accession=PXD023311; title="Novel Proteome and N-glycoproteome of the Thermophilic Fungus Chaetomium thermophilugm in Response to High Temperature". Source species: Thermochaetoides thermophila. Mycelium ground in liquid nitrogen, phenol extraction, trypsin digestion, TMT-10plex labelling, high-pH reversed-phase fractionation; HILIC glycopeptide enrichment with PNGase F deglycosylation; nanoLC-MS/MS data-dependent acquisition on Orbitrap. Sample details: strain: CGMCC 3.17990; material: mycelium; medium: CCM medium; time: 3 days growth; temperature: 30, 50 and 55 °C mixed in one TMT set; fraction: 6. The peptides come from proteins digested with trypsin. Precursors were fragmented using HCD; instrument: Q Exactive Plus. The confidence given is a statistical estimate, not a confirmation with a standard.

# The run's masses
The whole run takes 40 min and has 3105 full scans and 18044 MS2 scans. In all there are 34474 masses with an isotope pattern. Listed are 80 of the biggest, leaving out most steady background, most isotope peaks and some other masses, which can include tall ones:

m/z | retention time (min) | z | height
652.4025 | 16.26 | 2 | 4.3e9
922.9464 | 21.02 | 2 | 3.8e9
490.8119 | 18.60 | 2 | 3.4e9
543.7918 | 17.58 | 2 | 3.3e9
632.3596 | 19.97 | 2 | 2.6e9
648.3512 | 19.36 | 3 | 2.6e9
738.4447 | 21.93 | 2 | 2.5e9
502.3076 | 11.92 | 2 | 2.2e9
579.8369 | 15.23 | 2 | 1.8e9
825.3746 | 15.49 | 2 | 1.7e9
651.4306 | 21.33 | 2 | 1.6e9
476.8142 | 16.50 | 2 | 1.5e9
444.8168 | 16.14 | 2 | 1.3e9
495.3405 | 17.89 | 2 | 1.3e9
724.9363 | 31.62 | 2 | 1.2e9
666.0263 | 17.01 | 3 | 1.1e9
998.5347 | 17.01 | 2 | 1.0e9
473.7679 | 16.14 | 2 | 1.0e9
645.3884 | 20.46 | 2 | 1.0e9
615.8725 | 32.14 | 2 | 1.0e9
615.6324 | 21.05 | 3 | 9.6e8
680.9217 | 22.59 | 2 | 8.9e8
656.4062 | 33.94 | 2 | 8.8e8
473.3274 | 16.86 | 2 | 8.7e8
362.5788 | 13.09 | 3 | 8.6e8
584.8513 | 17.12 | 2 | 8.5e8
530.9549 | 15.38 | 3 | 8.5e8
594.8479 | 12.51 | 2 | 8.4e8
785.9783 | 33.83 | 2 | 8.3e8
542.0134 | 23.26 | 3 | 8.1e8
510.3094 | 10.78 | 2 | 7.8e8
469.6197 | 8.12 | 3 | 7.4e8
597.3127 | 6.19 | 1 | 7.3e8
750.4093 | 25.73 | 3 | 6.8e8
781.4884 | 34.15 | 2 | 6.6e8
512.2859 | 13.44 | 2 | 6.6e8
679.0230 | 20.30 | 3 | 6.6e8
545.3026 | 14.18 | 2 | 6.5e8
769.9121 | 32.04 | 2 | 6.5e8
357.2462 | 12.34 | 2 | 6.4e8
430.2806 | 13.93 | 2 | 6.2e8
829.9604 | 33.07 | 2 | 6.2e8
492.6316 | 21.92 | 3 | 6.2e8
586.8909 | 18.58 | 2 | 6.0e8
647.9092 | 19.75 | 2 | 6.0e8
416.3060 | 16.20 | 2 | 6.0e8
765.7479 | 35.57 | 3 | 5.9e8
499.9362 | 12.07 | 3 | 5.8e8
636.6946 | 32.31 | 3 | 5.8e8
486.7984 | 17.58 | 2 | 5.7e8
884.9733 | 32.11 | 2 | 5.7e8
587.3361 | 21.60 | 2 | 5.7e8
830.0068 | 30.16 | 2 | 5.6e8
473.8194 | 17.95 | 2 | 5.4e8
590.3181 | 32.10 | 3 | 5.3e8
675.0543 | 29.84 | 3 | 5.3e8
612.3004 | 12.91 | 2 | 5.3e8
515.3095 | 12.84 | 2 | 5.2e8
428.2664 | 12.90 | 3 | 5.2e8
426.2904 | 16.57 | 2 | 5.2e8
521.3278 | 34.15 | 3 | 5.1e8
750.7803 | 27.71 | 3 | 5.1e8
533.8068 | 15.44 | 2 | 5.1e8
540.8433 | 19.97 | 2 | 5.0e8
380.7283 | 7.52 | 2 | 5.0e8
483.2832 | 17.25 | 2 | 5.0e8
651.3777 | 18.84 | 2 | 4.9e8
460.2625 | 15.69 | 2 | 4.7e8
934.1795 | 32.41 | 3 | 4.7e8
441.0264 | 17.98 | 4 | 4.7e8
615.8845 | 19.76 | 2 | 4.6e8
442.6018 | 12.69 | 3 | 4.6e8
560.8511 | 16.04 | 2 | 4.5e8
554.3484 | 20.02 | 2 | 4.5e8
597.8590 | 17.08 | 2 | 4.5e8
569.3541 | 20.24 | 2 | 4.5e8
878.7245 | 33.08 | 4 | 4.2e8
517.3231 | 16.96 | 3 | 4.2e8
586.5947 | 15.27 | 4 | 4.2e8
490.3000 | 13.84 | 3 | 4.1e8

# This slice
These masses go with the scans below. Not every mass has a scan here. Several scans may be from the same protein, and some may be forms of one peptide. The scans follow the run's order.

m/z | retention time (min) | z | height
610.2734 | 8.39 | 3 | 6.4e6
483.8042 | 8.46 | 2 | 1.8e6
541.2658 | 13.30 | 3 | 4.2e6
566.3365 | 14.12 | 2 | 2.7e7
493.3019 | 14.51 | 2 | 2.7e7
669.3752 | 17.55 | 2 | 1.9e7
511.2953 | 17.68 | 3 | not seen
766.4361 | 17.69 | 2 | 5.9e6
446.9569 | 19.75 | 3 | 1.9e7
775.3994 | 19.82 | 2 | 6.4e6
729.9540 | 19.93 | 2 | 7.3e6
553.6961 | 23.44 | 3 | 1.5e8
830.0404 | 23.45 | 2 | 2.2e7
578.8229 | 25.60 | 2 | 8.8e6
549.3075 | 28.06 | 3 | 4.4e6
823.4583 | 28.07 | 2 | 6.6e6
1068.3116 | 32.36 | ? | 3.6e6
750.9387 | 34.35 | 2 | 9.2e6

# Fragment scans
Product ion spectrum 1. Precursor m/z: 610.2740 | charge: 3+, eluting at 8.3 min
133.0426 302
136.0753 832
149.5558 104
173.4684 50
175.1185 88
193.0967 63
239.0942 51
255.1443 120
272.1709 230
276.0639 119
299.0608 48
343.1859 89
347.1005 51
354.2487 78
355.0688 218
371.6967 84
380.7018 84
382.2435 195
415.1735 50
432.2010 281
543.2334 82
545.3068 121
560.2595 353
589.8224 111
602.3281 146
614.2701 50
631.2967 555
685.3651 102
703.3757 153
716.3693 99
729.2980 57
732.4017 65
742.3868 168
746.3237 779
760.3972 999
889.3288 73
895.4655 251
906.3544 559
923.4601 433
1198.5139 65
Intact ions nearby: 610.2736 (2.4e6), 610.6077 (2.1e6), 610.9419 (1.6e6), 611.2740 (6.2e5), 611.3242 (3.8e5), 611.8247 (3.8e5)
Suggested sequence: not identified

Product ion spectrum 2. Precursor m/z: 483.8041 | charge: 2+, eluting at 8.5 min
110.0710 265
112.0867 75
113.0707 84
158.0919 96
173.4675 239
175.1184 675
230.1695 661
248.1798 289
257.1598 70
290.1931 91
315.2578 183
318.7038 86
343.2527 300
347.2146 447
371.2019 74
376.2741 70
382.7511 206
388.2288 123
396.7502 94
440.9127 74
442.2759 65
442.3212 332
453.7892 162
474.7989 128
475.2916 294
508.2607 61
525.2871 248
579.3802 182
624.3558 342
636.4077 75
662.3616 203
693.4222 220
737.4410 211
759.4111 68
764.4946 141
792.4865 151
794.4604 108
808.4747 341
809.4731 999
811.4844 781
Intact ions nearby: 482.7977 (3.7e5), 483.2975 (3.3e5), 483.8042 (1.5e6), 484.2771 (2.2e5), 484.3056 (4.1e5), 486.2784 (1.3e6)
Suggested sequence: (tmt)-LVHGGVR (confident, 99%)
Annotated peaks:
175.1184,y1
230.1695,cleaved tag
347.2146,b5(2+)
624.3558,y6
442.3212,b2
343.2527,b1
475.2916,precursor-NH3(2+)
110.0710,immonium H
525.2871,y5
693.4222,b5
315.2578,a1
579.3802,b3
792.4865,b6
764.4946,a6
474.7989,precursor-H2O(2+)
388.2288,y4
158.0919,y1-NH3
396.7502,b6(2+)
318.7038,b4(2+)
112.0867,immonium R-NH3
371.2019,y4-NH3
257.1598,y2-NH3
508.2607,y5-NH3

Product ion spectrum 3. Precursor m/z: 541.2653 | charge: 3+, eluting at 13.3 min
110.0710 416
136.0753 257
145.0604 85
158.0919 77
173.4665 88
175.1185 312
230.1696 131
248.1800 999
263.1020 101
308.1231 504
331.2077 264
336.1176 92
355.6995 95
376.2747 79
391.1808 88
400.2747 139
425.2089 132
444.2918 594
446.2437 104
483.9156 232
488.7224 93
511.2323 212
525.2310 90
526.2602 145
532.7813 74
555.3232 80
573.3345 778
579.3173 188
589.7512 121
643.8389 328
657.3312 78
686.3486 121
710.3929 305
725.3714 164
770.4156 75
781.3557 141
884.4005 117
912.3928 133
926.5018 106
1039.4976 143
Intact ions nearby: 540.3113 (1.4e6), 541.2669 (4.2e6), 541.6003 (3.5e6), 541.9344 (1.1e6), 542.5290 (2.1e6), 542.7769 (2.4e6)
Suggested sequence: (tmt)-D(cam)YESMHEIGVR (tentative, 50%) / (tmt)-DYE(cam)SMHEIGVR (doubtful, 20%)
Positional isomers that this scan does not fully resolve.
Annotated peaks for the first candidate:
573.3345,y5
444.2918,y4
110.0710,immonium H
175.1185,y1
710.3929,y6
331.2077,y3
136.0753,immonium Y
511.2323,internal MHEI
1039.4976,y9-H2O
781.3557,b4
912.3928,b5
230.1696,cleaved tag
589.7512,b7(2+)
884.4005,a5
355.6995,y6(2+)
525.2310,b6(2+)
555.3232,y5-H2O
158.0919,y1-NH3

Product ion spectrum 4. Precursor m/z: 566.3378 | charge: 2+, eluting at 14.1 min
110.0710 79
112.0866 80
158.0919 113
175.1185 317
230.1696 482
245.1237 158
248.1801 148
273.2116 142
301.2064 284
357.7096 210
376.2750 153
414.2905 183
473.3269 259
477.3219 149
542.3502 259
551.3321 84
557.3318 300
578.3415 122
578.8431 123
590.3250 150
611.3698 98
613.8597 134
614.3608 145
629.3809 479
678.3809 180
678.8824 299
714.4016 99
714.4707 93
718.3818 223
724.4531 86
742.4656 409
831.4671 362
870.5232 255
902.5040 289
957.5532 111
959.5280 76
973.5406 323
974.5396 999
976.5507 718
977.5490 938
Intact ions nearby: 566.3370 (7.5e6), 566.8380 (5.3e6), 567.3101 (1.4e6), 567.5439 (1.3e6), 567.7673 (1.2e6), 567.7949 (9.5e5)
Suggested sequence: (tmt)-ALQSLQSR (confident, 99%)
Annotated peaks:
230.1696,cleaved tag
629.3809,b4
742.4656,b5
831.4671,y7
175.1185,y1
557.3318,precursor-H2O(2+)
301.2064,b1
542.3502,b3
870.5232,b6
718.3818,y6
414.2905,b2
245.1237,y2-NH3
590.3250,y5
273.2116,a1
158.0919,y1-NH3
957.5532,b7
611.3698,b4-H2O
714.4707,a5
724.4531,b5-H2O
112.0866,immonium R-NH3

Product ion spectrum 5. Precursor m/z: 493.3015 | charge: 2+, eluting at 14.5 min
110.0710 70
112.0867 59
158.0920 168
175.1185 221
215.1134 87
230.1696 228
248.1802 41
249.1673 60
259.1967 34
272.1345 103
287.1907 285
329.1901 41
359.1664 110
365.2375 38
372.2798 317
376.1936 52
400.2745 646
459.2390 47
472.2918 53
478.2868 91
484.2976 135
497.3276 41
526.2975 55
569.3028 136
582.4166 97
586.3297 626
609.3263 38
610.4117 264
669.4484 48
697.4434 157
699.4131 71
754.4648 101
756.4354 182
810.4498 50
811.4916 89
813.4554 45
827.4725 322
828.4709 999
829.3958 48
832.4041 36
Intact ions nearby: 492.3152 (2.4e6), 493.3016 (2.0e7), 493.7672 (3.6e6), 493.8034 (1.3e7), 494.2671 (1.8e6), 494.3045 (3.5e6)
Suggested sequence: (tmt)-GIPLSGGR (confident, 99%)
Annotated peaks:
400.2745,b2
586.3297,y6
372.2798,a2
287.1907,b1
610.4117,b4
230.1696,cleaved tag
175.1185,y1
158.0920,y1-NH3
697.4434,b5
569.3028,y6-NH3
484.2976,precursor-H2O(2+)
359.1664,y4-NH3
272.1345,y3-NH3
754.4648,b6
582.4166,a4
811.4916,b7
215.1134,y2-NH3
699.4131,y7
112.0867,immonium R-NH3
376.1936,y4
669.4484,a5
497.3276,b3
259.1967,a1

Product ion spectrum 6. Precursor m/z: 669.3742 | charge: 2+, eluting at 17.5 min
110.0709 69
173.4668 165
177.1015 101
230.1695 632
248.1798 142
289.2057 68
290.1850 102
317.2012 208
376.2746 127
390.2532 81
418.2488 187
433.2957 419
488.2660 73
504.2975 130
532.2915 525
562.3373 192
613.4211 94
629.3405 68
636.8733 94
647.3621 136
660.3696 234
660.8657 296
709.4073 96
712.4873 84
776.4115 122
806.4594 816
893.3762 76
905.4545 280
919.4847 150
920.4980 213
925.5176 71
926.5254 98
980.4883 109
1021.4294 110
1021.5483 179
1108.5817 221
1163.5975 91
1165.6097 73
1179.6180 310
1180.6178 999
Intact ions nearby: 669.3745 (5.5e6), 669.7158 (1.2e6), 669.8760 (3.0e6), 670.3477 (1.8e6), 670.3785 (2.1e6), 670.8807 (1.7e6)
Suggested sequence: (tmt)-STNPFEGK(tmt) (confident, 99%)
Annotated peaks:
806.4594,y5
230.1695,cleaved tag
532.2915,b3
433.2957,y2
660.8657,precursor-NH3(2+)
905.4545,b6
660.3696,precursor-H2O(2+)
920.4980,y6
317.2012,b1
562.3373,y3
418.2488,b2
1021.5483,y7
504.2975,a3
376.2746,y1
776.4115,b5
709.4073,y4
390.2532,a2
289.2057,a1
629.3405,b4

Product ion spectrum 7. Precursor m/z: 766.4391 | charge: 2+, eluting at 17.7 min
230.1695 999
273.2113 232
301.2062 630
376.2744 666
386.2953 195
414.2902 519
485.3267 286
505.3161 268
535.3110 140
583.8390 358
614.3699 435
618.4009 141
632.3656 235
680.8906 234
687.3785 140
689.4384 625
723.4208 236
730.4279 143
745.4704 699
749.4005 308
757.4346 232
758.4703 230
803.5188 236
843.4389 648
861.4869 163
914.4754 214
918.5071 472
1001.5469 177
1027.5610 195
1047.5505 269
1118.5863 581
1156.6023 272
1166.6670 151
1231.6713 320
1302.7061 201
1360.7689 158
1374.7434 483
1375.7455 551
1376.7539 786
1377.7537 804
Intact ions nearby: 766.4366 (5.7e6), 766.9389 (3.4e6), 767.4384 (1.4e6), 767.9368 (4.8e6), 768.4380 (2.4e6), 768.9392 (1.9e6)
Suggested sequence: (tmt)-AIAEGGDALEK(tmt) (confident, 99%)
Annotated peaks:
230.1695,cleaved tag
376.2744,y1
843.4389,b7
301.2062,b1
689.4384,y4
1118.5863,y9
414.2902,b2
918.5071,y7
614.3699,b4
1231.6713,y10
485.3267,b3
1156.6023,b10
1047.5505,y8
505.3161,y2
757.4346,precursor-H2O(2+)
273.2113,a1
914.4754,b8
386.2953,a2
1027.5610,b9
861.4869,y6
618.4009,y3

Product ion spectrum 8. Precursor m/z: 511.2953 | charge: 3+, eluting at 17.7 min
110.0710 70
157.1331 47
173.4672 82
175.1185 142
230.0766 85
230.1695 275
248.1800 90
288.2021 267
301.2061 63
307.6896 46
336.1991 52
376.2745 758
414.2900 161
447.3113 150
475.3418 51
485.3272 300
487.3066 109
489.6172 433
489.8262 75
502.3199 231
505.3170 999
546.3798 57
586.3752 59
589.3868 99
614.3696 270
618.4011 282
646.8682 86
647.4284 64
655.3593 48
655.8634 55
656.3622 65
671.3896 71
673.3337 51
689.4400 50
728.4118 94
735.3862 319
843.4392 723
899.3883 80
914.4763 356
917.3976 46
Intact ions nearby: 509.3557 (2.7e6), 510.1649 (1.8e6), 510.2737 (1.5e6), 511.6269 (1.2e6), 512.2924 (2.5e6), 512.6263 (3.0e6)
Same neutral mass as scan 7, at another charge and at about the same time. Recurring here: that scan's b3, b4, b7, b8, y1, y2, y3 and y4.
Suggested sequence: (tmt)-AIAEGGDALEK(tmt) (confident, 99%)
Annotated peaks:
505.3170,y2
376.2745,y1
843.4392,b7
914.4763,b8
485.3272,b3
618.4011,y3
230.1695,cleaved tag
614.3696,b4
414.2900,b2
487.3066,y2-H2O
728.4118,b6
230.0766,internal GGD
671.3896,b5
301.2061,b1
586.3752,a4
689.4400,y4

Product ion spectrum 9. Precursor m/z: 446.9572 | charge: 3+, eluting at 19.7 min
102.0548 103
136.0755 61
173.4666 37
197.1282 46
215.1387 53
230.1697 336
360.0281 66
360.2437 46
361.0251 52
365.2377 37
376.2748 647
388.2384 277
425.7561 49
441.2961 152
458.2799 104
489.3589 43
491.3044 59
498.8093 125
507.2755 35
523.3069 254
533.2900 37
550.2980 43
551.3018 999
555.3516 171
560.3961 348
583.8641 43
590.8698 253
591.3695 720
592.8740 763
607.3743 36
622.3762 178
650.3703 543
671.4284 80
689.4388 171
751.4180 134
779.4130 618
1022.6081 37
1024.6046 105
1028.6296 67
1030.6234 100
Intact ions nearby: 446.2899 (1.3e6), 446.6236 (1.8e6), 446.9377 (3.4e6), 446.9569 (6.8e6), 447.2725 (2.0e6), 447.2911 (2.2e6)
Suggested sequence: (tmt)-IVHRDLK(tmt) (tentative, 45%)
Annotated peaks:
376.2748,y1
230.1697,cleaved tag
498.8093,y6(2+)
425.7561,b5(2+)
489.3589,y2

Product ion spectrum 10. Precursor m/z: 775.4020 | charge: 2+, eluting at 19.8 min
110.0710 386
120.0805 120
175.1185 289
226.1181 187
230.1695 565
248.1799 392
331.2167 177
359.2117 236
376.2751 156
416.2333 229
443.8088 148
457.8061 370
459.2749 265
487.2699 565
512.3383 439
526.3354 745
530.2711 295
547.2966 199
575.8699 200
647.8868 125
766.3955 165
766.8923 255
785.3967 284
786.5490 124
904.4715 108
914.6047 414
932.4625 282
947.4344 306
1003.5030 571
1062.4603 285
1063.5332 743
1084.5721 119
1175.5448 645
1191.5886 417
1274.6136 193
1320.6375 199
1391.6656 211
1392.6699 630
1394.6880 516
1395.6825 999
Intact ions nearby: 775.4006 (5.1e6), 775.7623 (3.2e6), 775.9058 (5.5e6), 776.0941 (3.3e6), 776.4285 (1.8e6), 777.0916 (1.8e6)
Suggested sequence: (tmt)-EGAPSNFAPQFR (confident, 99%)
Annotated peaks:
1063.5332,y9
1003.5030,b8
230.1695,cleaved tag
487.2699,b3
1191.5886,y11
530.2711,y4-NH3
175.1185,y1
785.3967,b6
932.4625,b7
459.2749,a3
766.8923,precursor-NH3(2+)
359.2117,b1
416.2333,b2
547.2966,y4
226.1181,internal GAP
331.2167,a1
766.3955,precursor-H2O(2+)
120.0805,immonium F
904.4715,a7

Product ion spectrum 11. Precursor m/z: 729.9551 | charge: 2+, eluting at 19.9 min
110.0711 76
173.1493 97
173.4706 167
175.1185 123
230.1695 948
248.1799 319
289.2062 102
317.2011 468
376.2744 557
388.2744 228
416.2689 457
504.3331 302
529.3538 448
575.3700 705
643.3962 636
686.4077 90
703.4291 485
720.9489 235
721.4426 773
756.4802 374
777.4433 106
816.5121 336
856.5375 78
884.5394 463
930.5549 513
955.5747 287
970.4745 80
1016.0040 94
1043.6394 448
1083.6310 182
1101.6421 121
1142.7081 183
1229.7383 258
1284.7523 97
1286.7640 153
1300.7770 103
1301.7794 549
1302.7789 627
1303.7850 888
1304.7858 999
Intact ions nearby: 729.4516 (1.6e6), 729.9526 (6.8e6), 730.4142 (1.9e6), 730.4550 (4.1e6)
Suggested sequence: (tmt)-SVLNLQAQK(tmt) (confident, 99%)
Annotated peaks:
230.1695,cleaved tag
721.4426,precursor-NH3(2+)
575.3700,y3
643.3962,b4
376.2744,y1
930.5549,y6
703.4291,y4
317.2011,b1
884.5394,b6
416.2689,b2
1043.6394,y7
529.3538,b3
756.4802,b5
816.5121,y5
504.3331,y2
955.5747,b7
720.9489,precursor-H2O(2+)
388.2744,a2
1142.7081,y8
1083.6310,b8
289.2062,a1
686.4077,y4-NH3
856.5375,a6

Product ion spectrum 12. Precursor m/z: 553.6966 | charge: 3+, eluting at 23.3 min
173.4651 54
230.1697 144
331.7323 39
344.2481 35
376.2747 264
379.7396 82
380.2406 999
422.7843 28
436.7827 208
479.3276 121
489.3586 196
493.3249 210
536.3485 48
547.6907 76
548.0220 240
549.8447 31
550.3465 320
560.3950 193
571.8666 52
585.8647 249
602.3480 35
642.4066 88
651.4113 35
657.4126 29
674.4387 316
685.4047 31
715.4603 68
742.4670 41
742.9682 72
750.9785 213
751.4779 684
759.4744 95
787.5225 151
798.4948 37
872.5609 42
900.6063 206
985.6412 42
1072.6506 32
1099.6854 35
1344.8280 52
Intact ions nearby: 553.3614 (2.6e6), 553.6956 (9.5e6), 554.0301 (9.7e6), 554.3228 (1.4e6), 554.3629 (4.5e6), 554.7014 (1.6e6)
Suggested sequence: (tmt)-K(tmt)GDILNALK(tmt) (confident, 99%)
Annotated peaks:
380.2406,b3(2+)
550.3465,b6(2+)
674.4387,y4
376.2747,y1
585.8647,b7(2+)
548.0220,precursor-NH3(3+)
493.3249,b5(2+)
436.7827,b4(2+)
900.6063,y6
489.3586,y2
560.3950,y3
787.5225,y5
230.1697,cleaved tag
759.4744,b3
642.4066,b8(2+)
547.6907,precursor-H2O(3+)
872.5609,b4
985.6412,b5
1099.6854,b6
1072.6506,y8
657.4126,y4-NH3

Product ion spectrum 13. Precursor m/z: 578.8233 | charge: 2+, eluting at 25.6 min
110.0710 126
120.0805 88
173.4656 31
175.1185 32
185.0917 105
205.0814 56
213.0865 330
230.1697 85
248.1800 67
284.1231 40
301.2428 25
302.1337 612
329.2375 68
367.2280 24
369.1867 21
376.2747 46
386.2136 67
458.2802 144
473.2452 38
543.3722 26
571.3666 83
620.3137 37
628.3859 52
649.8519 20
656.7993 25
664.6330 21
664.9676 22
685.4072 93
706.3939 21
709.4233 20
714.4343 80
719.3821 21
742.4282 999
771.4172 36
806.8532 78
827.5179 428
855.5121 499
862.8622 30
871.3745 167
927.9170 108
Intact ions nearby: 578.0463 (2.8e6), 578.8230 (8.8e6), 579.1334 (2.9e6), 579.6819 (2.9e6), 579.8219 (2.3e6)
Suggested sequence: (tmt)-VEIGGGLPDA (confident, 99%)
Annotated peaks:
742.4282,b6
302.1337,y3
855.5121,b7
827.5179,a7
213.0865,internal PD
458.2802,b2
185.0917,internal PD-CO
685.4072,b5
230.1697,cleaved tag
571.3666,b3
714.4343,a6
329.2375,b1
205.0814,y2
628.3859,b4
284.1231,y3-H2O
543.3722,a3
301.2428,a1

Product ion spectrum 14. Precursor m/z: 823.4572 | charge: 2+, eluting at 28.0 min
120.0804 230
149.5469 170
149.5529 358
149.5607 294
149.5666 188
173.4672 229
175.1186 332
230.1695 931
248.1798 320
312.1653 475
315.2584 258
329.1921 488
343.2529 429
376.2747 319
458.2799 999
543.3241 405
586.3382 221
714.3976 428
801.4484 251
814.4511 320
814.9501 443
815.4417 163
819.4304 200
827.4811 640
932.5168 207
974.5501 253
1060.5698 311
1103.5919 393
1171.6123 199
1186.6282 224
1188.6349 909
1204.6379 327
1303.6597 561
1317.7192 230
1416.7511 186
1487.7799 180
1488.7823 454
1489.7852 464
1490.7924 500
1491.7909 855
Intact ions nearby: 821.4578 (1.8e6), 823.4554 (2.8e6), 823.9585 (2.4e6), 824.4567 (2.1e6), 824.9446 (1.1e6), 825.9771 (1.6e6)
Suggested sequence: (tmt)-LDQGALFETLPGR (confident, 99%)
Annotated peaks:
458.2799,b2
230.1695,cleaved tag
1188.6349,y11
827.4811,b6
1303.6597,y12
329.1921,y3
312.1653,y3-NH3
814.9501,precursor-NH3(2+)
343.2529,b1
714.3976,b5
543.3241,y5
1103.5919,b8
175.1186,y1
1204.6379,b9
814.4511,precursor-H2O(2+)
1060.5698,y10
315.2584,a1
974.5501,b7
120.0804,immonium F
1317.7192,b10
1186.6282,b9-H2O
586.3382,b3
932.5168,y8
819.4304,y7
1171.6123,y11-NH3

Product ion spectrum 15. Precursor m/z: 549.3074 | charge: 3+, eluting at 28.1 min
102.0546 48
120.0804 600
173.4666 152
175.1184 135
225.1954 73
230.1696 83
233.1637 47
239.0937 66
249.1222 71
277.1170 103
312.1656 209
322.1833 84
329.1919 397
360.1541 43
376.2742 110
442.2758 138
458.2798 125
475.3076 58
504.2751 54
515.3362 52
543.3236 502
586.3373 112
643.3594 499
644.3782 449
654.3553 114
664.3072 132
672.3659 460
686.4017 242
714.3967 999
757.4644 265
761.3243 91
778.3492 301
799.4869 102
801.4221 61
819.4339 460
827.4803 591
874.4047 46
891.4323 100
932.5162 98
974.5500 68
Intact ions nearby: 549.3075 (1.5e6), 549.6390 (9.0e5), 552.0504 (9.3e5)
The same neutral mass as scan 14, at another charge and at about the same time. Recurring here: scan 14's b5, b6, b7, y1, y3, y5, y7 and y8.
Suggested sequence: (tmt)-LDQGALFETLPGR (confident, 99%)
Annotated peaks:
714.3967,b5
120.0804,immonium F
827.4803,b6
543.3236,y5
643.3594,b4
672.3659,y6
819.4339,y7
329.1919,y3
686.4017,a5
312.1656,y3-NH3
442.2758,y4
175.1184,y1
458.2798,b2
654.3553,y6-H2O
586.3373,b3
277.1170,internal FE
799.4869,a6
932.5162,y8
230.1696,cleaved tag
249.1222,internal FE-CO
974.5500,b7
801.4221,y7-H2O
102.0546,immonium E

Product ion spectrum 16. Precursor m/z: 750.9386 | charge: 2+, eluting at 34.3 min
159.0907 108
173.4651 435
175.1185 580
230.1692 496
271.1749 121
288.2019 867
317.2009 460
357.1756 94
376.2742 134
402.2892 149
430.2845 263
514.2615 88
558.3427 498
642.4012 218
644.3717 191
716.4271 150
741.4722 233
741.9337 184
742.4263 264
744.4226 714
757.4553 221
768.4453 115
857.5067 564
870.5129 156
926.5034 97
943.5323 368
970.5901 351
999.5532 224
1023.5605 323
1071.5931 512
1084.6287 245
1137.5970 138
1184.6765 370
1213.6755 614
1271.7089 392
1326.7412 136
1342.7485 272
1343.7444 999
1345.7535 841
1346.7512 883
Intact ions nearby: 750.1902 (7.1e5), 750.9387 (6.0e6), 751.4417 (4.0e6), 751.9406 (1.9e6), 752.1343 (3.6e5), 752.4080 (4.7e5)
Suggested sequence: (tmt)-SIQWILNEIR (confident, 99%)
Annotated peaks:
288.2019,y2
744.4226,b4
1213.6755,b8
175.1185,y1
857.5067,b5
1071.5931,y8
558.3427,b3
230.1692,cleaved tag
317.2009,b1
1184.6765,y9
943.5323,y7
970.5901,b6
742.4263,precursor-NH3(2+)
430.2845,b2
1084.6287,b7
757.4553,y6
644.3717,y5
741.9337,precursor-H2O(2+)
716.4271,a4
402.2892,a2
271.1749,y2-NH3
159.0907,immonium W
926.5034,y7-NH3
357.1756,internal LNE
514.2615,y4-NH3

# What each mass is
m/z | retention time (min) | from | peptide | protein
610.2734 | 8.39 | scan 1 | unassigned | -
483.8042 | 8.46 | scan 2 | (tmt)-LVHGGVR | glycerol-3-phosphate dehydrogenase (G0RZ04)
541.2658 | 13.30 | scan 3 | (tmt)-D(cam)YESMHEIGVR (uncertain) | 40S ribosomal protein s10-like protein (G0RZD8), if the peptide is right
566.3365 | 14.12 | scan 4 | (tmt)-ALQSLQSR | 40S ribosomal protein s10-like protein (G0RZD8)
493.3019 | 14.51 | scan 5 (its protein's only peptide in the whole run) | (tmt)-GIPLSGGR | Export control protein CHS7-like protein (G0RZF8) (rests on one peptide)
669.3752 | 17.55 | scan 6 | (tmt)-STNPFEGK(tmt) | Glucanase (G0SAE6)
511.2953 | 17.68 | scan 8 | (tmt)-AIAEGGDALEK(tmt) | Signal recognition particle subunit SRP72 (G0S7U1)
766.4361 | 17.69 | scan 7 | (tmt)-AIAEGGDALEK(tmt) | Signal recognition particle subunit SRP72 (G0S7U1)
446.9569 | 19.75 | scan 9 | (tmt)-IVHRDLK(tmt) (only a guess) | -
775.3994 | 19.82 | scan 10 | (tmt)-EGAPSNFAPQFR | 40S ribosomal protein s10-like protein (G0RZD8)
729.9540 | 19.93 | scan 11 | (tmt)-SVLNLQAQK(tmt) | Signal recognition particle subunit SRP72 (G0S7U1)
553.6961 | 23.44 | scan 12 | (tmt)-K(tmt)GDILNALK(tmt) | Glucanase (G0SAE6)
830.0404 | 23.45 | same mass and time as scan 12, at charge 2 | (tmt)-K(tmt)GDILNALK(tmt) | Glucanase (G0SAE6)
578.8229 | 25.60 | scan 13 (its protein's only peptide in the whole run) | (tmt)-VEIGGGLPDA | Phosphoglycerate mutase-like protein (G0S2W2) (rests on one peptide)
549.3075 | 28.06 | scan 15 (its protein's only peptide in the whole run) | (tmt)-LDQGALFETLPGR | Uncharacterized protein (G0S5S5) (rests on one peptide)
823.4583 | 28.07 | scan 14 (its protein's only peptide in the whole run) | (tmt)-LDQGALFETLPGR | Uncharacterized protein (G0S5S5) (rests on one peptide)
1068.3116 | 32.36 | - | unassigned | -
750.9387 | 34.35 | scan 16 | (tmt)-SIQWILNEIR | glycerol-3-phosphate dehydrogenase (G0RZ04)

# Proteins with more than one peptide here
- Scans 2 and 16: 2 peptides of glycerol-3-phosphate dehydrogenase (CTHT_0001210, G0RZ04, Chaetomium thermophilum). These scans cover residues 127-133 and 385-394 of its 683 residues.
- Scans 4 and 10: 2 peptides of 40S ribosomal protein s10-like protein (CTHT_0002610, G0RZD8, Chaetomium thermophilum). These scans cover residues 43-50 and 135-146 of its 159 residues. Scan 3 may belong here too.
- Scans 6 and 12: 2 peptides of Glucanase (CTHT_0042000, G0SAE6, Chaetomium thermophilum). These scans cover residues 32-39 and 61-69 of its 384 residues.
- Scans 7, 8 and 11: 2 peptides of Signal recognition particle subunit SRP72 (CTHT_0028810, G0S7U1, Chaetomium thermophilum). These scans cover residues 65-75 and 317-325 of its 682 residues.